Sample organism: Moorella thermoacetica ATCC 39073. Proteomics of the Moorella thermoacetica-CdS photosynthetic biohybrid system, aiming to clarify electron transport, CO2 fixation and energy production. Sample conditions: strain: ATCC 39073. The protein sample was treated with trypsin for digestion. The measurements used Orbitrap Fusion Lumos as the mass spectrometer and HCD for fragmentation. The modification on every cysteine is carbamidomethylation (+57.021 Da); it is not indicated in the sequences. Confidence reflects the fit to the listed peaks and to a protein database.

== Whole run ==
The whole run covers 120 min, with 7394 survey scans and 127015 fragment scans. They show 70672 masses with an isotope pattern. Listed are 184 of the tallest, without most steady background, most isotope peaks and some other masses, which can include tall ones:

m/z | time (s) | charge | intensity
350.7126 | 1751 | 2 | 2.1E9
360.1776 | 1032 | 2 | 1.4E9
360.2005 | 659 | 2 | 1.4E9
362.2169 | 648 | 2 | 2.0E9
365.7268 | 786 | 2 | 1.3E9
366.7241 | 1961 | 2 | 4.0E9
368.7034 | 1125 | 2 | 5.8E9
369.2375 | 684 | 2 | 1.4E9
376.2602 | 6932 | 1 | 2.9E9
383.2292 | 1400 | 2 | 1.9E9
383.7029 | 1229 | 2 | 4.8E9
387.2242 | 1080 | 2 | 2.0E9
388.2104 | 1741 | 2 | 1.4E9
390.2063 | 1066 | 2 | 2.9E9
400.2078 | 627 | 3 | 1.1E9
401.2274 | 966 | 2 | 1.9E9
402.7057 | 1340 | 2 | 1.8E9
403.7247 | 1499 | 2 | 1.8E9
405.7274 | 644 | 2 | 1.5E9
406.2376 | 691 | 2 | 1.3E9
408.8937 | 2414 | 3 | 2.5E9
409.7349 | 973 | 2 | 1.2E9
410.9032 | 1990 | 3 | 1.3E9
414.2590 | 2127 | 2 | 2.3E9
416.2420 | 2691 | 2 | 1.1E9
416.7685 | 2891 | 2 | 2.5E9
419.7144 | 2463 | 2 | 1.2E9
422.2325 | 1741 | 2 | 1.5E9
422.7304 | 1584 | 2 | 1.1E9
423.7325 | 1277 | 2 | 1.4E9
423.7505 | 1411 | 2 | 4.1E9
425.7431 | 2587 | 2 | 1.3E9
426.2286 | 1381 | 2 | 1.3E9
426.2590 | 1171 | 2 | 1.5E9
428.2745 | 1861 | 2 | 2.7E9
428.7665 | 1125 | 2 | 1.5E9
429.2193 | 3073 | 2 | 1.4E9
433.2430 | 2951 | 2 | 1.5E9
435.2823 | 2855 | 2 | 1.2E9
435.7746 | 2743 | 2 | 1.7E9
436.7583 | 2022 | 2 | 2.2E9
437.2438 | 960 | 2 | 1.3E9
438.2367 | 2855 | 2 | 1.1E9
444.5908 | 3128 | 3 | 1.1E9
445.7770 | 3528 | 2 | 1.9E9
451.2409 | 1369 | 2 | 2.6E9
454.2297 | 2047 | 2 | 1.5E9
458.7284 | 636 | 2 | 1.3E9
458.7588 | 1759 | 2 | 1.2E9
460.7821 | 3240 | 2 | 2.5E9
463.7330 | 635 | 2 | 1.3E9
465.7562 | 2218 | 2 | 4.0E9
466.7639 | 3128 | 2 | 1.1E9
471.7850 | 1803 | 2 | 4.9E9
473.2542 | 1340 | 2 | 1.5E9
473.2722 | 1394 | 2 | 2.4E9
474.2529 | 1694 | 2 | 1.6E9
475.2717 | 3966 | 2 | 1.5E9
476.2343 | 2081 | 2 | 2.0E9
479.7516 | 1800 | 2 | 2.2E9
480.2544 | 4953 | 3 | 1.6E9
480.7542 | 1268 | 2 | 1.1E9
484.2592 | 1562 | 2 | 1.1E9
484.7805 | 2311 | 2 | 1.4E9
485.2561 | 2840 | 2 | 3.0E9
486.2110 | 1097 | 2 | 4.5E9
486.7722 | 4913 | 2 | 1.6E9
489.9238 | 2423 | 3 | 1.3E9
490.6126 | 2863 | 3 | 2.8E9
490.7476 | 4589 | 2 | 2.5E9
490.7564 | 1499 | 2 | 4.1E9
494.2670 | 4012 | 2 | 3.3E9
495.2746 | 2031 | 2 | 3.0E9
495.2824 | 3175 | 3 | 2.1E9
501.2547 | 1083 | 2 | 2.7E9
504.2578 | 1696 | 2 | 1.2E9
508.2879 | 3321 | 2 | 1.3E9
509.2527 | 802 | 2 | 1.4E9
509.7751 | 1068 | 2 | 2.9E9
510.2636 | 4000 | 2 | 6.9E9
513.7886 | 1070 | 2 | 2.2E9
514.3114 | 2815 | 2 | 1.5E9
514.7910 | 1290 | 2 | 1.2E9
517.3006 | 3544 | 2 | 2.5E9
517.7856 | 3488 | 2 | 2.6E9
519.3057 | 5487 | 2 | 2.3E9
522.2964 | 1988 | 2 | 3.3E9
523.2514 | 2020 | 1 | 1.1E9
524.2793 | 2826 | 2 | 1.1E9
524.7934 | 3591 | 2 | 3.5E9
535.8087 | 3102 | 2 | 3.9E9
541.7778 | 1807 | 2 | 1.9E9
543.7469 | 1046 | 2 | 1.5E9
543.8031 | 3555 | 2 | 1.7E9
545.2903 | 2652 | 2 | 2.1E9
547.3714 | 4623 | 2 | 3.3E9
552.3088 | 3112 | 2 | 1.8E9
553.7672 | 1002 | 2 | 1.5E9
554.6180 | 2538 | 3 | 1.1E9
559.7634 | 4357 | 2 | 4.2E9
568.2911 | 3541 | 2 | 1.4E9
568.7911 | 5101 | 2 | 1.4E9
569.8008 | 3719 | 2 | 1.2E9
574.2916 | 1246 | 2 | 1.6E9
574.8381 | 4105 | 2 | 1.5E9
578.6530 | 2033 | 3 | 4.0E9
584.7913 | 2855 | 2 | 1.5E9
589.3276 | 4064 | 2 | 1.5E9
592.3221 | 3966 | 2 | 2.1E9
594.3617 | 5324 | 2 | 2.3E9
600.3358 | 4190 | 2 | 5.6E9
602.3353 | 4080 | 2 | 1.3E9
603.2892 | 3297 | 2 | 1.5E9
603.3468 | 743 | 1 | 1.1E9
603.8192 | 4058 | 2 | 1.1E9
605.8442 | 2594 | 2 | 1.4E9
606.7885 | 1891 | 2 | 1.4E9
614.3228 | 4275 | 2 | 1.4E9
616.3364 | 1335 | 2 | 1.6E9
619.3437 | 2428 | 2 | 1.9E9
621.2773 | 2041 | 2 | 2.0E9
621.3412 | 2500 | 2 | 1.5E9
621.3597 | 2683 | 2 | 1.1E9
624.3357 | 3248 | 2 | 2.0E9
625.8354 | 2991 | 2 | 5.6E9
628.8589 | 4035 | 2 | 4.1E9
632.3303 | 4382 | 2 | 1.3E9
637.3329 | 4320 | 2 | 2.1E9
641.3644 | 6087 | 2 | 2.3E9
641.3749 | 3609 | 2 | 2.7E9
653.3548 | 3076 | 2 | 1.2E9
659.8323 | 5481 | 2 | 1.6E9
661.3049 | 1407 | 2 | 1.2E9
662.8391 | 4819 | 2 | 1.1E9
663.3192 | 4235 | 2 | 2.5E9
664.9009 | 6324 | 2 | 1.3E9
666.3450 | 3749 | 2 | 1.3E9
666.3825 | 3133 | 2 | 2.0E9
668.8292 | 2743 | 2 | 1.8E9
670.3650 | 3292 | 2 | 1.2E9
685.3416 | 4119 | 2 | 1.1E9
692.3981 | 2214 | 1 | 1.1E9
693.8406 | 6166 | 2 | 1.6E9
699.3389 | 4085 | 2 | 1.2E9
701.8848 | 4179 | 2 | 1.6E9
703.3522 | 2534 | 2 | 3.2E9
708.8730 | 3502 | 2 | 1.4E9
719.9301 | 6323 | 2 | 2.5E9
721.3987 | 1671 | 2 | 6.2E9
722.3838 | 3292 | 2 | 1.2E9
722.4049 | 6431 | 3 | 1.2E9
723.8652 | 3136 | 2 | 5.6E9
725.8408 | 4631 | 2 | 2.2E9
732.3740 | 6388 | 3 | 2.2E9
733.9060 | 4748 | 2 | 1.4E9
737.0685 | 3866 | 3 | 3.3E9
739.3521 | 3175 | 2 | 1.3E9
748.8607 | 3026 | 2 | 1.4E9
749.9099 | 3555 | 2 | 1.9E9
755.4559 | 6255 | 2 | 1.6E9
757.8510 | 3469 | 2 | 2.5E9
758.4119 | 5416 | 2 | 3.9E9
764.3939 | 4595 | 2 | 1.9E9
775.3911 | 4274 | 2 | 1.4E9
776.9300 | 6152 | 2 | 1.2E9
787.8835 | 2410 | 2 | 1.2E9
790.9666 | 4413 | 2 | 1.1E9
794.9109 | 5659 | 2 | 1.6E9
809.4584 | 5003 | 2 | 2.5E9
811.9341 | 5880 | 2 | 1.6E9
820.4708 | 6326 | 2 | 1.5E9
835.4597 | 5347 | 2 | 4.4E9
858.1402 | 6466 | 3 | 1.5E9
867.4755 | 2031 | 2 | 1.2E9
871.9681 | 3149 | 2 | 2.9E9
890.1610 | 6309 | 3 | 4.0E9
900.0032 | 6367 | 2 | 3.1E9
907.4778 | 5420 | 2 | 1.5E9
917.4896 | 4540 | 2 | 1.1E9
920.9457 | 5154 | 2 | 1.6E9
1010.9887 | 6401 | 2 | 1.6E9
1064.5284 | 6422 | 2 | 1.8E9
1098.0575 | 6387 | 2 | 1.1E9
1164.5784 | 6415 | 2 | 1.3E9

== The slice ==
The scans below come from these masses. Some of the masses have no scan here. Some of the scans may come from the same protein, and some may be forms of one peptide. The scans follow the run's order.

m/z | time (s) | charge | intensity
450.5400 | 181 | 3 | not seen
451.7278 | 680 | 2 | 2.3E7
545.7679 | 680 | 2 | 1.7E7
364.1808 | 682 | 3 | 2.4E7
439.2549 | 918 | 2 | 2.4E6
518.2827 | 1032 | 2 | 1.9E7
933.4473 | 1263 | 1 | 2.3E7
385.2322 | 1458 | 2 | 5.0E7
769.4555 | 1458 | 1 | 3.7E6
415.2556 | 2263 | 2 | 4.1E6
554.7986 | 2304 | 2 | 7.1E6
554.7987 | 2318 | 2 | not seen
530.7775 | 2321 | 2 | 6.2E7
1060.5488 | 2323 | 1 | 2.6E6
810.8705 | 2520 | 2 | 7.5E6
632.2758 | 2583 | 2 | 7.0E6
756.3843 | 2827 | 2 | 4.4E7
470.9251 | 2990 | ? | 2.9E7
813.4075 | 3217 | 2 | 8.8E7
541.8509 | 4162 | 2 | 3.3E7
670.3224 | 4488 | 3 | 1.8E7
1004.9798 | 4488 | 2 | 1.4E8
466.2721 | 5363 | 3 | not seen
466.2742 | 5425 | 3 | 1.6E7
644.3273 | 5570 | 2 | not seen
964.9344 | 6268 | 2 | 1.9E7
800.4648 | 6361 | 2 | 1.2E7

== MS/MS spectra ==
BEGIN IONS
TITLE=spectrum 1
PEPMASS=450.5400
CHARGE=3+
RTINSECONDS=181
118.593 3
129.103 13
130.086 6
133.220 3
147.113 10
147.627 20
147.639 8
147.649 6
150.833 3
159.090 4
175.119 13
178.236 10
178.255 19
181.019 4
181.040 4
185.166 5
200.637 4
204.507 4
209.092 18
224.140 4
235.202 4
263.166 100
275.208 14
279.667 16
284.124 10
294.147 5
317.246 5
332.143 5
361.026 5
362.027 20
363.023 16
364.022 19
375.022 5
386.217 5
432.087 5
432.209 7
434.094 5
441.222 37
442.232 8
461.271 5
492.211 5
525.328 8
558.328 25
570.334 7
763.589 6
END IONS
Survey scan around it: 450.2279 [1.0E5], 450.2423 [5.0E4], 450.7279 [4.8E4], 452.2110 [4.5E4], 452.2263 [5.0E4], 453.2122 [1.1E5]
Fragment assignments: none
Possible peptides: unassigned

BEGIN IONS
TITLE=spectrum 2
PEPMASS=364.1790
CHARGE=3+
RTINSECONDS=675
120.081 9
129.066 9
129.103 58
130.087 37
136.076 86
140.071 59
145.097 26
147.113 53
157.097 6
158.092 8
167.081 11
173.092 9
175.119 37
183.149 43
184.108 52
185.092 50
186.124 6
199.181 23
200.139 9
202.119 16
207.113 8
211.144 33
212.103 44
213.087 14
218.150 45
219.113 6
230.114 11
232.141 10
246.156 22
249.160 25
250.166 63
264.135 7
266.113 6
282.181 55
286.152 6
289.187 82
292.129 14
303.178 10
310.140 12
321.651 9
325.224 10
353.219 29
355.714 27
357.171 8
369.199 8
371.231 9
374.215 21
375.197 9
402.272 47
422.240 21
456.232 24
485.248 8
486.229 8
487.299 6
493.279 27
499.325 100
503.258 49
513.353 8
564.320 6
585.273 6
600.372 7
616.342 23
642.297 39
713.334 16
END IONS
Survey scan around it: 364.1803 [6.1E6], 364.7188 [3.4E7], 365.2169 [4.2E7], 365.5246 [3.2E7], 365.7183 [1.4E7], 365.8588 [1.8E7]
Fragment assignments: immonium Y (136.076), y1-NH3 (158.092), y1 (175.119), y2 (232.141), a2 (249.160), y6++ (321.651), y7++ (357.171), y3 (369.199), y4 (456.232), y5 (585.273), y6 (642.297), y7 (713.334)
Possible peptides: {"YLTAGESHGR": "90%"}
Likely interfering peptide: QTPLAAK (2+), giving y1 (147.113), y2 (218.150), b2 (230.114), y3 (289.187), y4 (402.272), y5 (499.325), y6 (600.372)

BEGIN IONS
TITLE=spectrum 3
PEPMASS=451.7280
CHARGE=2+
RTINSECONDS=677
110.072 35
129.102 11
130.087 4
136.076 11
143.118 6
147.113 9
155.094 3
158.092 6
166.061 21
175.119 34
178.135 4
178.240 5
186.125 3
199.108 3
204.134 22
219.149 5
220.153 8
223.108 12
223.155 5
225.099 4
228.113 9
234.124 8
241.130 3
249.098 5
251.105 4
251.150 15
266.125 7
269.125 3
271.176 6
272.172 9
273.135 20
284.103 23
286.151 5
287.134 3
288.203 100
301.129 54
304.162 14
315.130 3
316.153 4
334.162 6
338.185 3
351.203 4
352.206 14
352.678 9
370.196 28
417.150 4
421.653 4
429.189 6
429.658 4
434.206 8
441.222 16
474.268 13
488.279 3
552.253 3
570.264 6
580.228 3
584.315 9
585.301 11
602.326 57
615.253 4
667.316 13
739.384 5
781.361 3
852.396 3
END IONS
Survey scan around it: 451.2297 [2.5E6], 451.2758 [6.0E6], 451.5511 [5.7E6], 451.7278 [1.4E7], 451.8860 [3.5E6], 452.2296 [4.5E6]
Fragment assignments: immonium H (110.072), immonium Y (136.076), y1-NH3 (158.092), y1 (175.119), HQ internal (266.125), y2-NH3 (271.176), a2 (273.135), y2 (288.203), b2 (301.129), QAD internal (315.130), y6++ (370.196), b3 (429.189), y4 (474.268), y5-H2O (584.315), y5-NH3 (585.301), y5 (602.326), b5 (615.253), y6 (739.384)
Possible peptides: {"YHQADLR": "99%"}

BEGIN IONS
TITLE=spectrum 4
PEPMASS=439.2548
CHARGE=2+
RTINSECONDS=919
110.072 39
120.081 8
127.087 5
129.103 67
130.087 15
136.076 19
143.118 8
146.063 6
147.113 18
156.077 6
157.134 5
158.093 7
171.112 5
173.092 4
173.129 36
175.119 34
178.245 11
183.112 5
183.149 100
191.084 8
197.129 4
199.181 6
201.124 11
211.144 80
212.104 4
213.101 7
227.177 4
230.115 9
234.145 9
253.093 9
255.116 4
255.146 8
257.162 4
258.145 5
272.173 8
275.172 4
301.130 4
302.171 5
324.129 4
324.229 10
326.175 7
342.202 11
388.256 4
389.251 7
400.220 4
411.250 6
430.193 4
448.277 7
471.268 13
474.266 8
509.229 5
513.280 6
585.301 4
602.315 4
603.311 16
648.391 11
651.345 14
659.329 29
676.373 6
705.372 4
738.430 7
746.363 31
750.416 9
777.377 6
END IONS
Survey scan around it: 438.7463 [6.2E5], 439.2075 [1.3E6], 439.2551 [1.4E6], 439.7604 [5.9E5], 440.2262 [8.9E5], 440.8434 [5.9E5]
Fragment assignments: y1-H2O (129.103), y1-NH3 (130.087), y1 (147.113), b2-H2O (212.104), b2 (230.115), y2 (234.145), y4 (448.277), y6 (648.391)
Possible peptides: {"TQTVTISK": "65%"}

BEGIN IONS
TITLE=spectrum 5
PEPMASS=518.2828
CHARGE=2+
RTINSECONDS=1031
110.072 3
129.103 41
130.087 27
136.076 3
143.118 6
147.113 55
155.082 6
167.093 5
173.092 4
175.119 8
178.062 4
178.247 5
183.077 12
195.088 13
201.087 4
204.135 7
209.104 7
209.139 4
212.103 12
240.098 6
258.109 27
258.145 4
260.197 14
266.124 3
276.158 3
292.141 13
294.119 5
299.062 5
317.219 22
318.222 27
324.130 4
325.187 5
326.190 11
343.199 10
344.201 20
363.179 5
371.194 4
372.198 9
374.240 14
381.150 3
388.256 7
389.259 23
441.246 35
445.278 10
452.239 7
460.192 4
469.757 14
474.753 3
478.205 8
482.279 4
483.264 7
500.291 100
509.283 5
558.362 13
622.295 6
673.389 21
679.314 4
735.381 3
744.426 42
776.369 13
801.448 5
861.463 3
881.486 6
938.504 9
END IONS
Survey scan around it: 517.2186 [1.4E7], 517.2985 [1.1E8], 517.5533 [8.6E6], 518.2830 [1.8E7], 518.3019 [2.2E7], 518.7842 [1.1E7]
Fragment assignments: immonium H (110.072), y1-H2O (129.103), y1-NH3 (130.087), y1 (147.113), b2 (155.082), GH-CO internal (167.093), GH internal (195.088), HA internal (209.104), y2 (260.197), GHA internal (266.124), b3 (292.141), y3 (317.219), HAD internal (324.130), b4 (363.179), ADLA internal (371.194), y4 (374.240), GHAD internal (381.150), y9++ (441.246), y5 (445.278), b5-H2O (460.192), y10++ (469.757), b5 (478.205), prec-H2O++ (509.283), y6 (558.362), y7 (673.389), y8 (744.426), b9 (776.369), y9 (881.486), y10 (938.504)
Possible peptides: {"PGHADLAGGLK": "99%"}

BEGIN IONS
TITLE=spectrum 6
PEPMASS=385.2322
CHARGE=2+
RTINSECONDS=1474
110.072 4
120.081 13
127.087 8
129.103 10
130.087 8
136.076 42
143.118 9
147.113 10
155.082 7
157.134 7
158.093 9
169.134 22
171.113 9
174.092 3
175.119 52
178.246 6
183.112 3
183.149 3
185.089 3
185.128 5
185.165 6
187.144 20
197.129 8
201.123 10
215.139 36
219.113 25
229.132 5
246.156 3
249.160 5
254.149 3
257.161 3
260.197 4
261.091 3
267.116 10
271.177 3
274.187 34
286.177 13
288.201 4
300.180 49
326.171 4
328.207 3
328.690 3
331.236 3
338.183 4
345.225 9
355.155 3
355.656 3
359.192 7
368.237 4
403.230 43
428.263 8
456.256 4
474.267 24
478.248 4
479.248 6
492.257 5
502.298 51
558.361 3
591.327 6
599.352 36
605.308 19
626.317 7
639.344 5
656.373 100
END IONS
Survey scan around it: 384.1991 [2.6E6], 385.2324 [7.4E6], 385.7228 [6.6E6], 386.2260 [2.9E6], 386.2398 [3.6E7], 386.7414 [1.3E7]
Fragment assignments: GP-CO internal (127.087), a2 (143.118), GP internal (155.082), y1-NH3 (158.093), PV-CO internal (169.134), b2 (171.113), y1 (175.119), PV internal (197.129), GPV internal (254.149), y2-NH3 (257.161), y2 (274.187), y5++ (300.180), PVE internal (326.171), y6++ (328.690), y3 (403.230), y4 (502.298), y5 (599.352), y6-NH3 (639.344), y6 (656.373)
Possible peptides: {"IGPVEVR": "95%"}

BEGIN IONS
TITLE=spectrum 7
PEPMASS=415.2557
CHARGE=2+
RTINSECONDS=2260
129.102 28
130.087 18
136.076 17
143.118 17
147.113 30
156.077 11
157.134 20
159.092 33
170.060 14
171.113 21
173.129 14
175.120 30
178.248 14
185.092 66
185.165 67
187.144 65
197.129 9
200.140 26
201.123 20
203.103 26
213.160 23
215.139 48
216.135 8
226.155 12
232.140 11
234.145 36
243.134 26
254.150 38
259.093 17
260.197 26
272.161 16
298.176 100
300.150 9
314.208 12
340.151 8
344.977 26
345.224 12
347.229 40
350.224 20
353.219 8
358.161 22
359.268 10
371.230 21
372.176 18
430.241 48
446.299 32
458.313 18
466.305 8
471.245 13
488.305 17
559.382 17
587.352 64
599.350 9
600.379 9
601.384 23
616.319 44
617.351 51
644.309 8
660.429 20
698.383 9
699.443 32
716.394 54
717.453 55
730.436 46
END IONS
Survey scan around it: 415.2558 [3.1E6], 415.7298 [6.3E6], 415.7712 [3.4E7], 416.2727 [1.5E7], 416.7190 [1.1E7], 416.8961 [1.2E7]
Fragment assignments: y1-H2O (129.102), y1-NH3 (130.087), y1 (147.113), a2 (185.165), b2 (213.160), y2 (260.197), a3 (314.208), y3 (359.268), b4 (471.245), y4 (488.305), y5 (617.351), y6 (730.436)
Possible peptides: {"VLEEVLK": "99%"}
Likely interfering peptide: LGTLVLSK (2+), giving b2 (171.113), y2 (234.145), b3 (272.161), y3 (347.229), y4 (446.299), y5 (559.382), y6 (660.429), y7 (717.453)

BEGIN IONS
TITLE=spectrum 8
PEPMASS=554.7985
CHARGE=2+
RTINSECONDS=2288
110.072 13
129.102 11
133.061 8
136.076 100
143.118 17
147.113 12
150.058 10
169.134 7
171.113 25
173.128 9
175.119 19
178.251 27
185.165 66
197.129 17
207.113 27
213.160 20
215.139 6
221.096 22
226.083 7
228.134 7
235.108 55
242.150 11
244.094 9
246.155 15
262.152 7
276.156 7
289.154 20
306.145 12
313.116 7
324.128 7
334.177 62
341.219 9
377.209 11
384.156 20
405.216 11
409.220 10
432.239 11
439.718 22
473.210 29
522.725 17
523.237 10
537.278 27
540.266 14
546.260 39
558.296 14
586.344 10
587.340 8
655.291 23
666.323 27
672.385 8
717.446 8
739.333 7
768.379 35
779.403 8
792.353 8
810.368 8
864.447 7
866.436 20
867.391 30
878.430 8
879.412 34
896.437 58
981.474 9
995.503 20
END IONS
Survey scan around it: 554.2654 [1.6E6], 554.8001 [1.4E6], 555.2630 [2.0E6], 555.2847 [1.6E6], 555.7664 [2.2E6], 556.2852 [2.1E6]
Fragment assignments: y1-H2O (129.102), immonium Y (136.076), y1 (147.113), a2 (185.165), b2 (213.160), y2 (276.156), b3 (341.219), y7-H2O++ (439.718), y4-NH3 (523.237), y4 (540.266), y5 (655.291), y6 (768.379), y7-H2O (878.430), y7-NH3 (879.412), y7 (896.437), y8 (995.503)
Possible peptides: {"IVQIDYTEK": "99%"}
Likely interfering peptide: QDSLEQFSR (2+), giving y1 (175.119), b2 (244.094), y2 (262.152), y3 (409.220), y4 (537.278), y5 (666.323), y6 (779.403), y7 (866.436)

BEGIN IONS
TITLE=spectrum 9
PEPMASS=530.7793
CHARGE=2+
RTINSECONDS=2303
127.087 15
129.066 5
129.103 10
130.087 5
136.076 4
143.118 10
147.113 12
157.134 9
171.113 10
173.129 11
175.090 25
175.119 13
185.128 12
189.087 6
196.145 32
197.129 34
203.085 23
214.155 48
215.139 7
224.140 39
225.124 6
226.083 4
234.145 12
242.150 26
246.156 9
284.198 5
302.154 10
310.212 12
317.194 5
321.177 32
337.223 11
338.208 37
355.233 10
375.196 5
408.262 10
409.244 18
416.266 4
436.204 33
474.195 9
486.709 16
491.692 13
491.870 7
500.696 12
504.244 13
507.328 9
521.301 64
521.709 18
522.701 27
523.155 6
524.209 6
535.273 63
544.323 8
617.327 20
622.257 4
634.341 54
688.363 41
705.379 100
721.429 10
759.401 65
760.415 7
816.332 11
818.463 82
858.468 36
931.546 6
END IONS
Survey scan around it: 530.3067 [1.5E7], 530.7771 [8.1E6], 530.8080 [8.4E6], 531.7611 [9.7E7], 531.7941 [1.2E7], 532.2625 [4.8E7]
Fragment assignments: a2 (175.090), y1 (175.119), b2 (203.085), y2 (246.156), b3 (302.154), y3 (375.196), y4 (504.244), y5 (617.327), y6 (688.363), y7 (759.401), y8 (858.468)
Possible peptides: {"AMVAAIEEAR": "99%"}
Likely interfering peptide: QLIAVVDSSK (2+), giving y1 (147.113), y2 (234.145), b2 (242.150), y3 (321.177), b3 (355.233), y4 (436.204), y5 (535.273), y6 (634.341), y7 (705.379), y8 (818.463), y9 (931.546)

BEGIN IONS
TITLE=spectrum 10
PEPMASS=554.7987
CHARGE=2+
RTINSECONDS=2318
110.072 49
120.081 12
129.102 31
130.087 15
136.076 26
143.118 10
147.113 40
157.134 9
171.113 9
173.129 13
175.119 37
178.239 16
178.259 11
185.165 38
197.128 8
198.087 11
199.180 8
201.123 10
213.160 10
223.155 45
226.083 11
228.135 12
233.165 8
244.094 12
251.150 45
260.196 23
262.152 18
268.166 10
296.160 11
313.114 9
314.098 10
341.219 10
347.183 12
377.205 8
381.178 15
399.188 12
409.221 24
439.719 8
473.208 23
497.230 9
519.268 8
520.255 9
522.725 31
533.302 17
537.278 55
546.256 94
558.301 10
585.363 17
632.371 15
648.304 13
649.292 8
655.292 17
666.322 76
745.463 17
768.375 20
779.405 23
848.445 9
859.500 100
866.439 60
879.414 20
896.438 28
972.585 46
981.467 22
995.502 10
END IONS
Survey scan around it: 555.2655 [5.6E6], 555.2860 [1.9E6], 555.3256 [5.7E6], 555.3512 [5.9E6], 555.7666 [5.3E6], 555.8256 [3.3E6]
The same precursor as scan 8. Shared peaks include that scan's b2, b3, y1, y5, y6, y7 and y8.
Fragment assignments: y1-H2O (129.102), y1-NH3 (130.087), immonium Y (136.076), y1 (147.113), a2 (185.165), b2 (213.160), b3 (341.219), y3 (377.205), y7-H2O++ (439.719), y5 (655.292), y6 (768.375), y7-NH3 (879.414), y7 (896.438), y8 (995.502)
Possible peptides: {"IVQIDYTEK": "99%"}
Likely interfering peptide: QDSLEQFSR (2+), giving y1 (175.119), b2 (244.094), y2 (262.152), y3 (409.221), y4 (537.278), y5 (666.322), y6 (779.405), y7 (866.439), y8 (981.467)

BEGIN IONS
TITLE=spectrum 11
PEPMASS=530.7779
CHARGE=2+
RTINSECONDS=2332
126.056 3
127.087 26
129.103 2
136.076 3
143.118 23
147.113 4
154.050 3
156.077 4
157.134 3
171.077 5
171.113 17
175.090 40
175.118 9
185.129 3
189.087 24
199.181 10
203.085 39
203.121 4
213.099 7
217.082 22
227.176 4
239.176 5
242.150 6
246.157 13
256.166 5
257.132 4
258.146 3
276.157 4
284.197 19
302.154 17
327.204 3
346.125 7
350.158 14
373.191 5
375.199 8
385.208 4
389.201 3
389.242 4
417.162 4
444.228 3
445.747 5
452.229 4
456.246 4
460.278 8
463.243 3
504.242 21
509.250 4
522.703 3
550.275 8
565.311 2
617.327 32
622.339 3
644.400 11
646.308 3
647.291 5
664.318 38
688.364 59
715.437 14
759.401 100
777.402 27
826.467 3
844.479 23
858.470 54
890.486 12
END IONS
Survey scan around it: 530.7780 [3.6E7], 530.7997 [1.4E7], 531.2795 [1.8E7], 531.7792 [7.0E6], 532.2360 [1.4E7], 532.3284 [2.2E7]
The same precursor as scan 9 and at about the same time. The peaks in common include scan 9's y1, y2, y3, y4, y5, y6, y7 and y8.
Fragment assignments: VA-CO internal (143.118), AI-CO internal (157.134), VA internal (171.113), a2 (175.090), y1 (175.118), AI internal (185.129), b2 (203.085), VAA internal (242.150), y2 (246.157), AAI internal (256.166), b3 (302.154), b4 (373.191), y3 (375.199), AAIE internal (385.208), b5 (444.228), y4 (504.242), y5 (617.327), y6 (688.364), y7 (759.401), y8 (858.470)
Possible peptides: {"AMVAAIEEAR": "99%"}

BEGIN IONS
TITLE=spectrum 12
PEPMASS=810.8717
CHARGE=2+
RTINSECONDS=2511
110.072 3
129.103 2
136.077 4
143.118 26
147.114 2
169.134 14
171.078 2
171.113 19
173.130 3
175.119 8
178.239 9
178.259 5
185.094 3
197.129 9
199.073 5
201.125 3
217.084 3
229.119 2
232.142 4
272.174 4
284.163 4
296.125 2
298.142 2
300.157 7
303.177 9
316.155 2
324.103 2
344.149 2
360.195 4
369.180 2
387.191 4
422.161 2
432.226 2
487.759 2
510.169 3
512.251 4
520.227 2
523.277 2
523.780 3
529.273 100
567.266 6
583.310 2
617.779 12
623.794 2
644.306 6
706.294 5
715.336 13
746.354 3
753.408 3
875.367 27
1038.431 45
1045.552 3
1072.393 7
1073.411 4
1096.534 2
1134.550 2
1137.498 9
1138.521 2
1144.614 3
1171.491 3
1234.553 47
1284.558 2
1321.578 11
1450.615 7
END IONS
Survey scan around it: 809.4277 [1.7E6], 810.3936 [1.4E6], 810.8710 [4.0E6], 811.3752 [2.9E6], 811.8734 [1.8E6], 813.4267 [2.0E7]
Fragment assignments: immonium Y (136.077), a2 (143.118), PV-CO internal (169.134), b2 (171.113), y1 (175.119), SP internal (185.094), PV internal (197.129), ES-H2O internal (199.073), VE-CO internal (201.125), ES internal (217.084), VE internal (229.119), y2 (232.142), SPV internal (284.163), PEA internal (298.142), b3 (300.157), y3 (303.177), YC internal (324.103), PVY internal (360.195), b4-H2O (369.180), b4 (387.191), y4 (432.226), YCAD internal (510.169), y5-NH3 (512.251), y5 (529.273), b6 (583.310), y11++ (617.779), y6 (644.306), y7 (715.336), y8 (875.367), y9 (1038.431), y10 (1137.498), y11 (1234.553), y12 (1321.578), y13 (1450.615)
Possible peptides: {"AVESPVYCADPEAGR": "99%"}

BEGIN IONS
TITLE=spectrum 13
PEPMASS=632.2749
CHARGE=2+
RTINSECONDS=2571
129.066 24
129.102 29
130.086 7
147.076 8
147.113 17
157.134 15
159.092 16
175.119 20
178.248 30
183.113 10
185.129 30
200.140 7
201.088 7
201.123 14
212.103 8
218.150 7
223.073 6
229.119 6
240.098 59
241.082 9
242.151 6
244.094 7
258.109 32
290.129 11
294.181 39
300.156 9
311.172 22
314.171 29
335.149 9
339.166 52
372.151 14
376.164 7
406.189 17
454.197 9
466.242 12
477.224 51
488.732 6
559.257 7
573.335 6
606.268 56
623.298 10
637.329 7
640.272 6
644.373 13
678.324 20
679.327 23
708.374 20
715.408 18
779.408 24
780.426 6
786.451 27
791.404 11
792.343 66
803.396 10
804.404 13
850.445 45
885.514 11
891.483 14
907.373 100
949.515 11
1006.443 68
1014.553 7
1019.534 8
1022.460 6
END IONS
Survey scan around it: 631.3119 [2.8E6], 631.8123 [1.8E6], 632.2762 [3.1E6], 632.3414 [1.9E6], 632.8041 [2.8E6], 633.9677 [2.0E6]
Fragment assignments: immonium W (159.092), y1 (175.119), EA internal (201.088), b2-H2O (240.098), b2-NH3 (241.082), b2 (258.109), y2 (335.149), b3-H2O (339.166), y3 (406.189), y4 (477.224), y5 (606.268), b5-H2O (640.272), y6 (792.343), y7 (907.373), y8 (1006.443)
Possible peptides: {"EQVDWEAACR": "99%"}
Likely interfering peptide: LAEVAAATM(+15.99)TLR (2+), giving b2 (185.129), b3 (314.171), y6 (708.374), y7 (779.408), y8 (850.445), y9 (949.515)

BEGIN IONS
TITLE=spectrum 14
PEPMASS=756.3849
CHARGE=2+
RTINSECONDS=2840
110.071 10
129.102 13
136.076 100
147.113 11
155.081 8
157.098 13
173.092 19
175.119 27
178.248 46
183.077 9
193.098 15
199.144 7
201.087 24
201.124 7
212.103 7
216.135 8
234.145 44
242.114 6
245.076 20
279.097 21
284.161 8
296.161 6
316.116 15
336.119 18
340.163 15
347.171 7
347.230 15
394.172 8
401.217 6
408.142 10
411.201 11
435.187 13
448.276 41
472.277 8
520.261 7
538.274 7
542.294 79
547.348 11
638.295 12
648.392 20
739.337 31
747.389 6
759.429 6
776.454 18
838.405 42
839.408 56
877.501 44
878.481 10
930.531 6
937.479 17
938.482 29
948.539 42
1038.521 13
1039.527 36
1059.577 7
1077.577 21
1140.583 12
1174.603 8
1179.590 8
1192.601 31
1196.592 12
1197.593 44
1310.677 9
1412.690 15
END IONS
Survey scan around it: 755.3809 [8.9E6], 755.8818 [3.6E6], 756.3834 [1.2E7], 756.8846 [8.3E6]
Fragment assignments: a2 (129.102), immonium Y (136.076), y1 (147.113), b2 (157.098), y2-H2O (216.135), y2 (234.145), DEA internal (316.116), GYD internal (336.119), y3 (347.230), YDE internal (408.142), b4 (435.187), y4 (448.276), y5 (547.348), y6 (648.392), y7-NH3 (759.429), y7 (776.454), y8 (877.501), y9-H2O (930.531), y9 (948.539), y10-H2O (1059.577), y10 (1077.577), y11-H2O (1174.603), y11 (1192.601), y13 (1412.690)
Possible peptides: {"VGYDEATQTVTISK": "99%"}

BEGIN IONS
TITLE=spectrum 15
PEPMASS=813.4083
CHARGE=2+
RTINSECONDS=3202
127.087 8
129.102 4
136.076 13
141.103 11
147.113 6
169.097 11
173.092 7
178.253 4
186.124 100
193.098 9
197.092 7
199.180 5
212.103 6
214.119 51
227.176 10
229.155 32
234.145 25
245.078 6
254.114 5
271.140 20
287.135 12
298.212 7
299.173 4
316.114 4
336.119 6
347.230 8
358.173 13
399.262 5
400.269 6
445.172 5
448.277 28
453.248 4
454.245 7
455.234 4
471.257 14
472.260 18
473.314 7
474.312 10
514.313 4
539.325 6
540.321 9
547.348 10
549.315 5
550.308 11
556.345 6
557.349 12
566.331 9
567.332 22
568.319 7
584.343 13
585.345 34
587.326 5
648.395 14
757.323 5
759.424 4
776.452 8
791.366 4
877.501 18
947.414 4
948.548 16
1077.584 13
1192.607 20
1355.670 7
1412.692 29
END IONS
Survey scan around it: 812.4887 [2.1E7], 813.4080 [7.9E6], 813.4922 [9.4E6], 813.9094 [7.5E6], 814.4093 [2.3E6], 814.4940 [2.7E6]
Compared with scan 14, the neutral mass is about 114.05 Da heavier. Recurring here: that scan's y4, y5, y6, y7, y8, y10, y11 and y13. Moved by the same mass: that scan's b2 to 271.140 (b3 here).
Fragment assignments: y1-H2O (129.102), immonium Y (136.076), y1 (147.113), AT internal (173.092), a2 (186.124), b2-NH3 (197.092), b2 (214.119), y2 (234.145), DE internal (245.078), b3-NH3 (254.114), b3 (271.140), DEA internal (316.114), GYD internal (336.119), y3 (347.230), y4 (448.277), y5 (547.348), y6 (648.395), y7-NH3 (759.424), y7 (776.452), y8 (877.501), y10 (1077.584), y11 (1192.607), y12 (1355.670), y13 (1412.692)
Possible peptides: {"NVGYDEATQTVTISK": "99%"}

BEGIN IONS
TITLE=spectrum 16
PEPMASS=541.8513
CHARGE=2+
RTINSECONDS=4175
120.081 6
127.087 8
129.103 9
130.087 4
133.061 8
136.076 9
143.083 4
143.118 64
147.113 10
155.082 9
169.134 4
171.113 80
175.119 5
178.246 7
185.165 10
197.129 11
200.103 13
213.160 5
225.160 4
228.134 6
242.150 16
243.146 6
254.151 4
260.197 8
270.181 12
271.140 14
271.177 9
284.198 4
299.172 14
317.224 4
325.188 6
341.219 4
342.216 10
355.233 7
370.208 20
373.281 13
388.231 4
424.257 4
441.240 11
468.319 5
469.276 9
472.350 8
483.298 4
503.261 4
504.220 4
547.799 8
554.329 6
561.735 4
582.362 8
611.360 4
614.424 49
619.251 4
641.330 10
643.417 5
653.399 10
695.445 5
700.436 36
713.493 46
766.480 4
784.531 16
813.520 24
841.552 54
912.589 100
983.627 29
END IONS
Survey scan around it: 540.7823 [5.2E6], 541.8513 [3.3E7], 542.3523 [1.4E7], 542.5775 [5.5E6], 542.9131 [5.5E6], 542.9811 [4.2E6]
Fragment assignments: y1-H2O (129.103), y1-NH3 (130.087), AA internal (143.083), a2 (143.118), y1 (147.113), b2 (171.113), VL-CO internal (185.165), AAG internal (200.103), VL internal (213.160), GAV internal (228.134), b3 (242.150), y2 (260.197), AAGA internal (271.140), a4 (271.177), AVL internal (284.198), b4 (299.172), VAAV internal (341.219), a5 (342.216), AAVL internal (355.233), b5 (370.208), y3 (373.281), b6 (469.276), y4 (472.350), y6 (614.424), y7 (713.493), y8 (784.531), y9 (841.552), y10 (912.589), y11 (983.627)
Possible peptides: {"VAAGAVAAVLLK": "99%"}

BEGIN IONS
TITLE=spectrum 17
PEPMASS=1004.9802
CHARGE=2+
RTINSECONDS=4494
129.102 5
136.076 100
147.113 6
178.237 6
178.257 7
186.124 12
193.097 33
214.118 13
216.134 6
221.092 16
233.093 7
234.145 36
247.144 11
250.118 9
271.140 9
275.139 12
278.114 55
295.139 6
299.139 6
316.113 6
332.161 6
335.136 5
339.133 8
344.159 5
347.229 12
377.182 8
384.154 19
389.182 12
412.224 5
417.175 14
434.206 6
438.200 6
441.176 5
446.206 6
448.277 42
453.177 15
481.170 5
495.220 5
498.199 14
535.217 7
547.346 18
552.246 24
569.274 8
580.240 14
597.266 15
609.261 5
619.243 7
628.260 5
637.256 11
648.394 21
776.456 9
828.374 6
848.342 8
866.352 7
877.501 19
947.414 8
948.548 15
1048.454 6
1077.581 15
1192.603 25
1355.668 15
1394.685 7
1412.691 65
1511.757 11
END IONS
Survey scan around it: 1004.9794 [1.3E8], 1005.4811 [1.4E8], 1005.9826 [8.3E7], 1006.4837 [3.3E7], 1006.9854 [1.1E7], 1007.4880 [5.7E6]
Against scan 15, the neutral mass is about 383.14 Da heavier. Recurring here: scan 15's y5, y6, y7, y8, y10, y11, y12 and y13. Shifted by that mass: scan 15's b2 to 597.266 (b5 here).
Fragment assignments: y1-H2O (129.102), immonium Y (136.076), y1 (147.113), NV-CO internal (186.124), a2 (193.097), NV internal (214.118), y2-H2O (216.134), b2 (221.092), y2 (234.145), YN-CO internal (250.118), NVG internal (271.140), YN internal (278.114), DEA internal (316.113), y3 (347.229), YNV internal (377.182), b3 (384.154), YNVG internal (434.206), YYN internal (441.176), y4 (448.277), b4-NH3 (481.170), b4 (498.199), y5 (547.346), a5 (569.274), b5-NH3 (580.240), b5 (597.266), b6-NH3 (637.256), y6 (648.394), y7 (776.456), y8 (877.501), y10 (1077.581), y11 (1192.603), y12 (1355.668), y13-H2O (1394.685), y13 (1412.691), y14 (1511.757)
Possible peptides: {"GYYNVGYDEATQTVTISK": "99%"}

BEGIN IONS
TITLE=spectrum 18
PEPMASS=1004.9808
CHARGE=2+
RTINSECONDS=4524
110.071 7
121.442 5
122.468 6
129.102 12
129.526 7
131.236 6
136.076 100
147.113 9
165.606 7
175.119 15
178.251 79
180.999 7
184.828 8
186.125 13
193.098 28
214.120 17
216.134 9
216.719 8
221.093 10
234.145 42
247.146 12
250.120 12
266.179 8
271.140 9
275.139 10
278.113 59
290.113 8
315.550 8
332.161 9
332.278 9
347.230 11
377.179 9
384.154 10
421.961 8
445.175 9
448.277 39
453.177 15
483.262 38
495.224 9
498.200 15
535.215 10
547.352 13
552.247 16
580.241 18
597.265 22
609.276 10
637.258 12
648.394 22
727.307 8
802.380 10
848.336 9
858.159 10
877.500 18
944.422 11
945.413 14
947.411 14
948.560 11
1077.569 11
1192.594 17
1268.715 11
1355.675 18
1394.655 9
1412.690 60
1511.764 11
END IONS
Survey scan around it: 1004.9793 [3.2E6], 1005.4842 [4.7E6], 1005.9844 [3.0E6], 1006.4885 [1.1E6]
Same precursor as scan 17. The peaks in common include scan 17's y5, y6, y8, y10, y11, y12, y13 and y14.
Fragment assignments: y1-H2O (129.102), immonium Y (136.076), y1 (147.113), NV-CO internal (186.125), a2 (193.098), NV internal (214.120), y2-H2O (216.134), b2 (221.093), y2 (234.145), YN-CO internal (250.120), NVG internal (271.140), YN internal (278.113), y3 (347.230), YNV internal (377.179), b3 (384.154), y4 (448.277), b4 (498.200), y5 (547.352), b5-NH3 (580.241), b5 (597.265), b6-NH3 (637.258), y6 (648.394), y8 (877.500), y10 (1077.569), y11 (1192.594), y12 (1355.675), y13 (1412.690), y14 (1511.764)
Possible peptides: {"GYYNVGYDEATQTVTISK": "99%"}

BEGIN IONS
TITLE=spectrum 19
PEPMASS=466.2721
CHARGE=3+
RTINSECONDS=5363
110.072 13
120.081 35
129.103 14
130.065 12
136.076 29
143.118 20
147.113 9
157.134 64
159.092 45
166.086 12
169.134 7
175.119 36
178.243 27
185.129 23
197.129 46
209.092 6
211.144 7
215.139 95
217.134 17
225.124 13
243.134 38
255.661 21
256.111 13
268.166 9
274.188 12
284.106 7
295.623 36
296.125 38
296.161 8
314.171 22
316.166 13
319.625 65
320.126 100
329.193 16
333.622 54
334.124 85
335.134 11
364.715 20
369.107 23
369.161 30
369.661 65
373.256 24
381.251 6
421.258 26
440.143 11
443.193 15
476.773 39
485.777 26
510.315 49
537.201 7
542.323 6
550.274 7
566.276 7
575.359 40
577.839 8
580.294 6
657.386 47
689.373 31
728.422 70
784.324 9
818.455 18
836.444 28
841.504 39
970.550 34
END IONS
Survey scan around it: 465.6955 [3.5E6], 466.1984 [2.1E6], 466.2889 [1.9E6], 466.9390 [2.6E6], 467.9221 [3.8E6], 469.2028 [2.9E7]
Fragment assignments: immonium H (110.072), immonium F (120.081), y1 (175.119), a2 (215.139), b2-H2O (225.124), b2 (243.134), y4++ (255.661), y2 (274.188), b3-H2O (296.161), b3 (314.171), y5++ (329.193), y6++ (364.715), y3 (373.256), y7++ (421.258), y8-H2O++ (476.773), y8++ (485.777), y4 (510.315), y9++ (542.323), y10++ (577.839), y5 (657.386), y6 (728.422), y7 (841.504), y8 (970.550)
Possible peptides: {"ELAIELAFHVVR": "99%"}

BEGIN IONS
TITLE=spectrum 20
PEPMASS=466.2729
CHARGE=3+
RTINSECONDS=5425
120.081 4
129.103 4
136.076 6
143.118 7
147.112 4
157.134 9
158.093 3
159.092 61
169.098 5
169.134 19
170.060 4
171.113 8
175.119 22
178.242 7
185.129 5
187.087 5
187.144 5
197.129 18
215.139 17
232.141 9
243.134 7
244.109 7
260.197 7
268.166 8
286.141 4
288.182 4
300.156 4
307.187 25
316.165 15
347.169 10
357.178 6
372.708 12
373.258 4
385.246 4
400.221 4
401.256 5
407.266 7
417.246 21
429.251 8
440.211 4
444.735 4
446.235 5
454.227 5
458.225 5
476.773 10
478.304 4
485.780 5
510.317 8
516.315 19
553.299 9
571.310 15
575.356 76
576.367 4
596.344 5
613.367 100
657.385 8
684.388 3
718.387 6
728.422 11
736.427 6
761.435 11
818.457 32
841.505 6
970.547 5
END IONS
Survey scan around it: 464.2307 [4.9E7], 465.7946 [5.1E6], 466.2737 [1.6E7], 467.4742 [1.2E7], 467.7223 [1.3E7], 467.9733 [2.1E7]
Same precursor as scan 19. Recurring here: scan 19's y1, y3, y4, y5, y6, y7, y8 and y8++.
Fragment assignments: immonium F (120.081), y1-NH3 (158.093), y1 (175.119), a2 (215.139), b2 (243.134), y3 (373.258), y8-H2O++ (476.773), y8++ (485.780), y4 (510.317), y5 (657.385), y6 (728.422), y7 (841.505), y8 (970.547)
Possible peptides: {"ELAIELAFHVVR": "90%"}
Likely interfering peptide: LGWPAFLK (2+), giving y1 (147.112), b2 (171.113), y2 (260.197), y3 (407.266), y4 (478.304), y5 (575.356), y6 (761.435), y7 (818.457)

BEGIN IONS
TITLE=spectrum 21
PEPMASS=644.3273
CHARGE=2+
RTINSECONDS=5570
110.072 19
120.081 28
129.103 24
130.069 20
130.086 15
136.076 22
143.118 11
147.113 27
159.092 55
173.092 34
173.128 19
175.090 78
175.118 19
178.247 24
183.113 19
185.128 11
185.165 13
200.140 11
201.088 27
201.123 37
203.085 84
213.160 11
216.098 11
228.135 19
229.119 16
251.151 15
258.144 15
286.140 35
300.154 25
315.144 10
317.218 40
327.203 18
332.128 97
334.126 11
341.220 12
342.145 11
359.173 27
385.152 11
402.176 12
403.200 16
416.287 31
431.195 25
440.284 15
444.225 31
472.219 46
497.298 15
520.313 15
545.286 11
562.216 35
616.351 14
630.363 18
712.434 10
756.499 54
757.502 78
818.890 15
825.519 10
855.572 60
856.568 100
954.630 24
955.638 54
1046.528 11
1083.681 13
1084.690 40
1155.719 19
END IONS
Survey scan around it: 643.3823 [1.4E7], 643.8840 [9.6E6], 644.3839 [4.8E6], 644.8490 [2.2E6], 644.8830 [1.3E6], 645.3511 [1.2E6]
Fragment assignments: none
Possible peptides: unassigned
Several fragments fit a peptide of similar m/z: MAEVVLNIVGIK (2+), giving y1 (147.113), b2 (203.085), y3 (317.218), b3 (332.128), y4 (416.287), b4 (431.195), y7 (756.499), y8 (855.572), y9 (954.630), y10 (1083.681)

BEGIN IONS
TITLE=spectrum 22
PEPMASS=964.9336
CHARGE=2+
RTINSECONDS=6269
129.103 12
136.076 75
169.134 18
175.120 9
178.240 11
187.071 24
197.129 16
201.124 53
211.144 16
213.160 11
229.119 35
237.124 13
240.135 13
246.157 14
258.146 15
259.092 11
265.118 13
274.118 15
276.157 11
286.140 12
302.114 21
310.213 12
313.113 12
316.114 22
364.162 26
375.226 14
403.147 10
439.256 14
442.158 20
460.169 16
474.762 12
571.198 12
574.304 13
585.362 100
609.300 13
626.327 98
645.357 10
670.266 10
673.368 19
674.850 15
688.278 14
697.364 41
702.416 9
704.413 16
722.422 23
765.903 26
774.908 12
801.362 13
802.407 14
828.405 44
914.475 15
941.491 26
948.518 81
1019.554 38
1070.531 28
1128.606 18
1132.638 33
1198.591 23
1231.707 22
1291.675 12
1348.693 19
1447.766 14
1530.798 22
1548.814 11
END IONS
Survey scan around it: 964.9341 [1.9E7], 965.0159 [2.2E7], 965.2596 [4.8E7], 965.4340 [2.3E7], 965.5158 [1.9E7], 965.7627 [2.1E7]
Fragment assignments: y1 (175.120), y2 (246.157), a2 (274.118), b2 (302.114), y6-NH3 (609.300), y6 (626.327), y7 (697.364), y8 (828.405), y9 (941.491), y10 (1070.531), y11 (1198.591)
Possible peptides: {"DWENWQEIMAPGPEAR": "99%"}
Likely interfering peptide: VEGSGEEIPVFTTRPDTLYGVTYLVLAPEHPLVEK (4+), giving b2 (229.119), y2 (276.157), b3 (286.140), y3 (375.226), y5 (585.362), b7 (688.278), y6 (722.422), b8 (801.362), y8 (948.518), y9 (1019.554), y10 (1132.638), y11 (1231.707)

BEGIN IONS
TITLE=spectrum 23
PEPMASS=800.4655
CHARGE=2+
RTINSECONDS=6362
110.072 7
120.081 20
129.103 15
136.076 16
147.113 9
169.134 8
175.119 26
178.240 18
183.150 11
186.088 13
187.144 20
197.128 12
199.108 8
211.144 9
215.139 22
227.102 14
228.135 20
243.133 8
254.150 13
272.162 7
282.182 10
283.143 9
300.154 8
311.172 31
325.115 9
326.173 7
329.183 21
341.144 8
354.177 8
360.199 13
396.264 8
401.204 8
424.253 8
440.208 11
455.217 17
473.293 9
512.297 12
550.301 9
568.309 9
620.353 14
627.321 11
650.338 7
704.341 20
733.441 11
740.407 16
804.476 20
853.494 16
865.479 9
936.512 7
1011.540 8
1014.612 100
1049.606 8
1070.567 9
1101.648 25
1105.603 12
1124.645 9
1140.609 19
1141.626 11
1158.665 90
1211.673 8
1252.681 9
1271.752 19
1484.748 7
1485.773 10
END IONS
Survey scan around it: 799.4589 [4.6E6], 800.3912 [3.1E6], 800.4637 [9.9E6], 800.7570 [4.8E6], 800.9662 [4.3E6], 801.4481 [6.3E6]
Fragment assignments: immonium F (120.081), y1 (175.119), PI-CO internal (183.150), AN internal (186.088), LT-CO internal (187.144), LT-H2O internal (197.128), PI internal (211.144), LT internal (215.139), b3 (228.135), GLT-H2O internal (254.150), GLT internal (272.162), PIA internal (282.182), b4-H2O (311.172), b4 (329.183), y3 (360.199), b5-H2O (424.253), b7-H2O (568.309), y5 (620.353), y6 (733.441), y7 (804.476), y9 (1014.612), y10 (1101.648), y11 (1158.665), y12 (1271.752)
Possible peptides: {"GGLTLGSPIALFIANR": "50%", "GGLTLGSPIAIFIANR": "50%"}

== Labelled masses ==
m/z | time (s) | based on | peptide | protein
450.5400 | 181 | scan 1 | not assigned | -
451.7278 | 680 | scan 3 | YHQADLR | aroC
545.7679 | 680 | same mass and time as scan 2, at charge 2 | YLTAGESHGR | aroC
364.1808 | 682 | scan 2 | YLTAGESHGR | aroC
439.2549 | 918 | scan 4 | TQTVTISK (uncertain) | Copper amine oxidase-like protein (Q2RG10), if the peptide is right
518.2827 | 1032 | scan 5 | PGHADLAGGLK | aroC
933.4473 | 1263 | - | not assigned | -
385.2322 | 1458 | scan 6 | IGPVEVR | aroC
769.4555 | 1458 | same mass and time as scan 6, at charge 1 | IGPVEVR | aroC
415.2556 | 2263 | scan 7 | VLEEVLK | DUF2292 domain-containing protein (Q2RH13)
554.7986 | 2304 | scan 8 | IVQIDYTEK | DUF2292 domain-containing protein (Q2RH13)
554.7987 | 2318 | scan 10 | IVQIDYTEK | DUF2292 domain-containing protein (Q2RH13)
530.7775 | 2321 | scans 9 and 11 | AMVAAIEEAR | aroC
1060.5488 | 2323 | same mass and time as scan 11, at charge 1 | AMVAAIEEAR | aroC
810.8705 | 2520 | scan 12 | AVESPVYCADPEAGR | aroC
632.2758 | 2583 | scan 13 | EQVDWEAACR | aroC
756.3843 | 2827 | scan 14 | VGYDEATQTVTISK | Copper amine oxidase-like protein (Q2RG10)
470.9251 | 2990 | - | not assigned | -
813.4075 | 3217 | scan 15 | NVGYDEATQTVTISK | Copper amine oxidase-like protein (Q2RG10)
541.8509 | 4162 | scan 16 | VAAGAVAAVLLK | aroC
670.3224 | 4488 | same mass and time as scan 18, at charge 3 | GYYNVGYDEATQTVTISK | Copper amine oxidase-like protein (Q2RG10)
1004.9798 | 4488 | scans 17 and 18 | GYYNVGYDEATQTVTISK | Copper amine oxidase-like protein (Q2RG10)
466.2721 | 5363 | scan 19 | ELAIELAFHVVR | aroC
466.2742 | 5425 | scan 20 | ELAIELAFHVVR | aroC
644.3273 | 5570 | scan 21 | not assigned | -
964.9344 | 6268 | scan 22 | DWENWQEIMAPGPEAR | aroC
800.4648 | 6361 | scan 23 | GGLTLGSPIALFIANR (I or L uncertain) | aroC

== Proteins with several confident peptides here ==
- Scans 2, 3, 5, 6, 9, 11, 12, 13, 16, 19, 20, 22 and 23: 11 peptides of Chorismate synthase (aroC, Q2RI73). These scans cover residues 4-13, 65-96, 106-123 and 138-203 of its 383 residues.
- Scans 7, 8 and 10: 2 peptides of DUF2292 domain-containing protein (Moth_1978, Q2RH13). These scans cover residues 22-28 and 47-55 of its 61 residues.
- Scans 14, 15, 17 and 18: 3 peptides of Copper amine oxidase-like protein (Moth_2343, Q2RG10). These scans cover residues 734-751 of its 751 residues. Scan 4 may belong here too.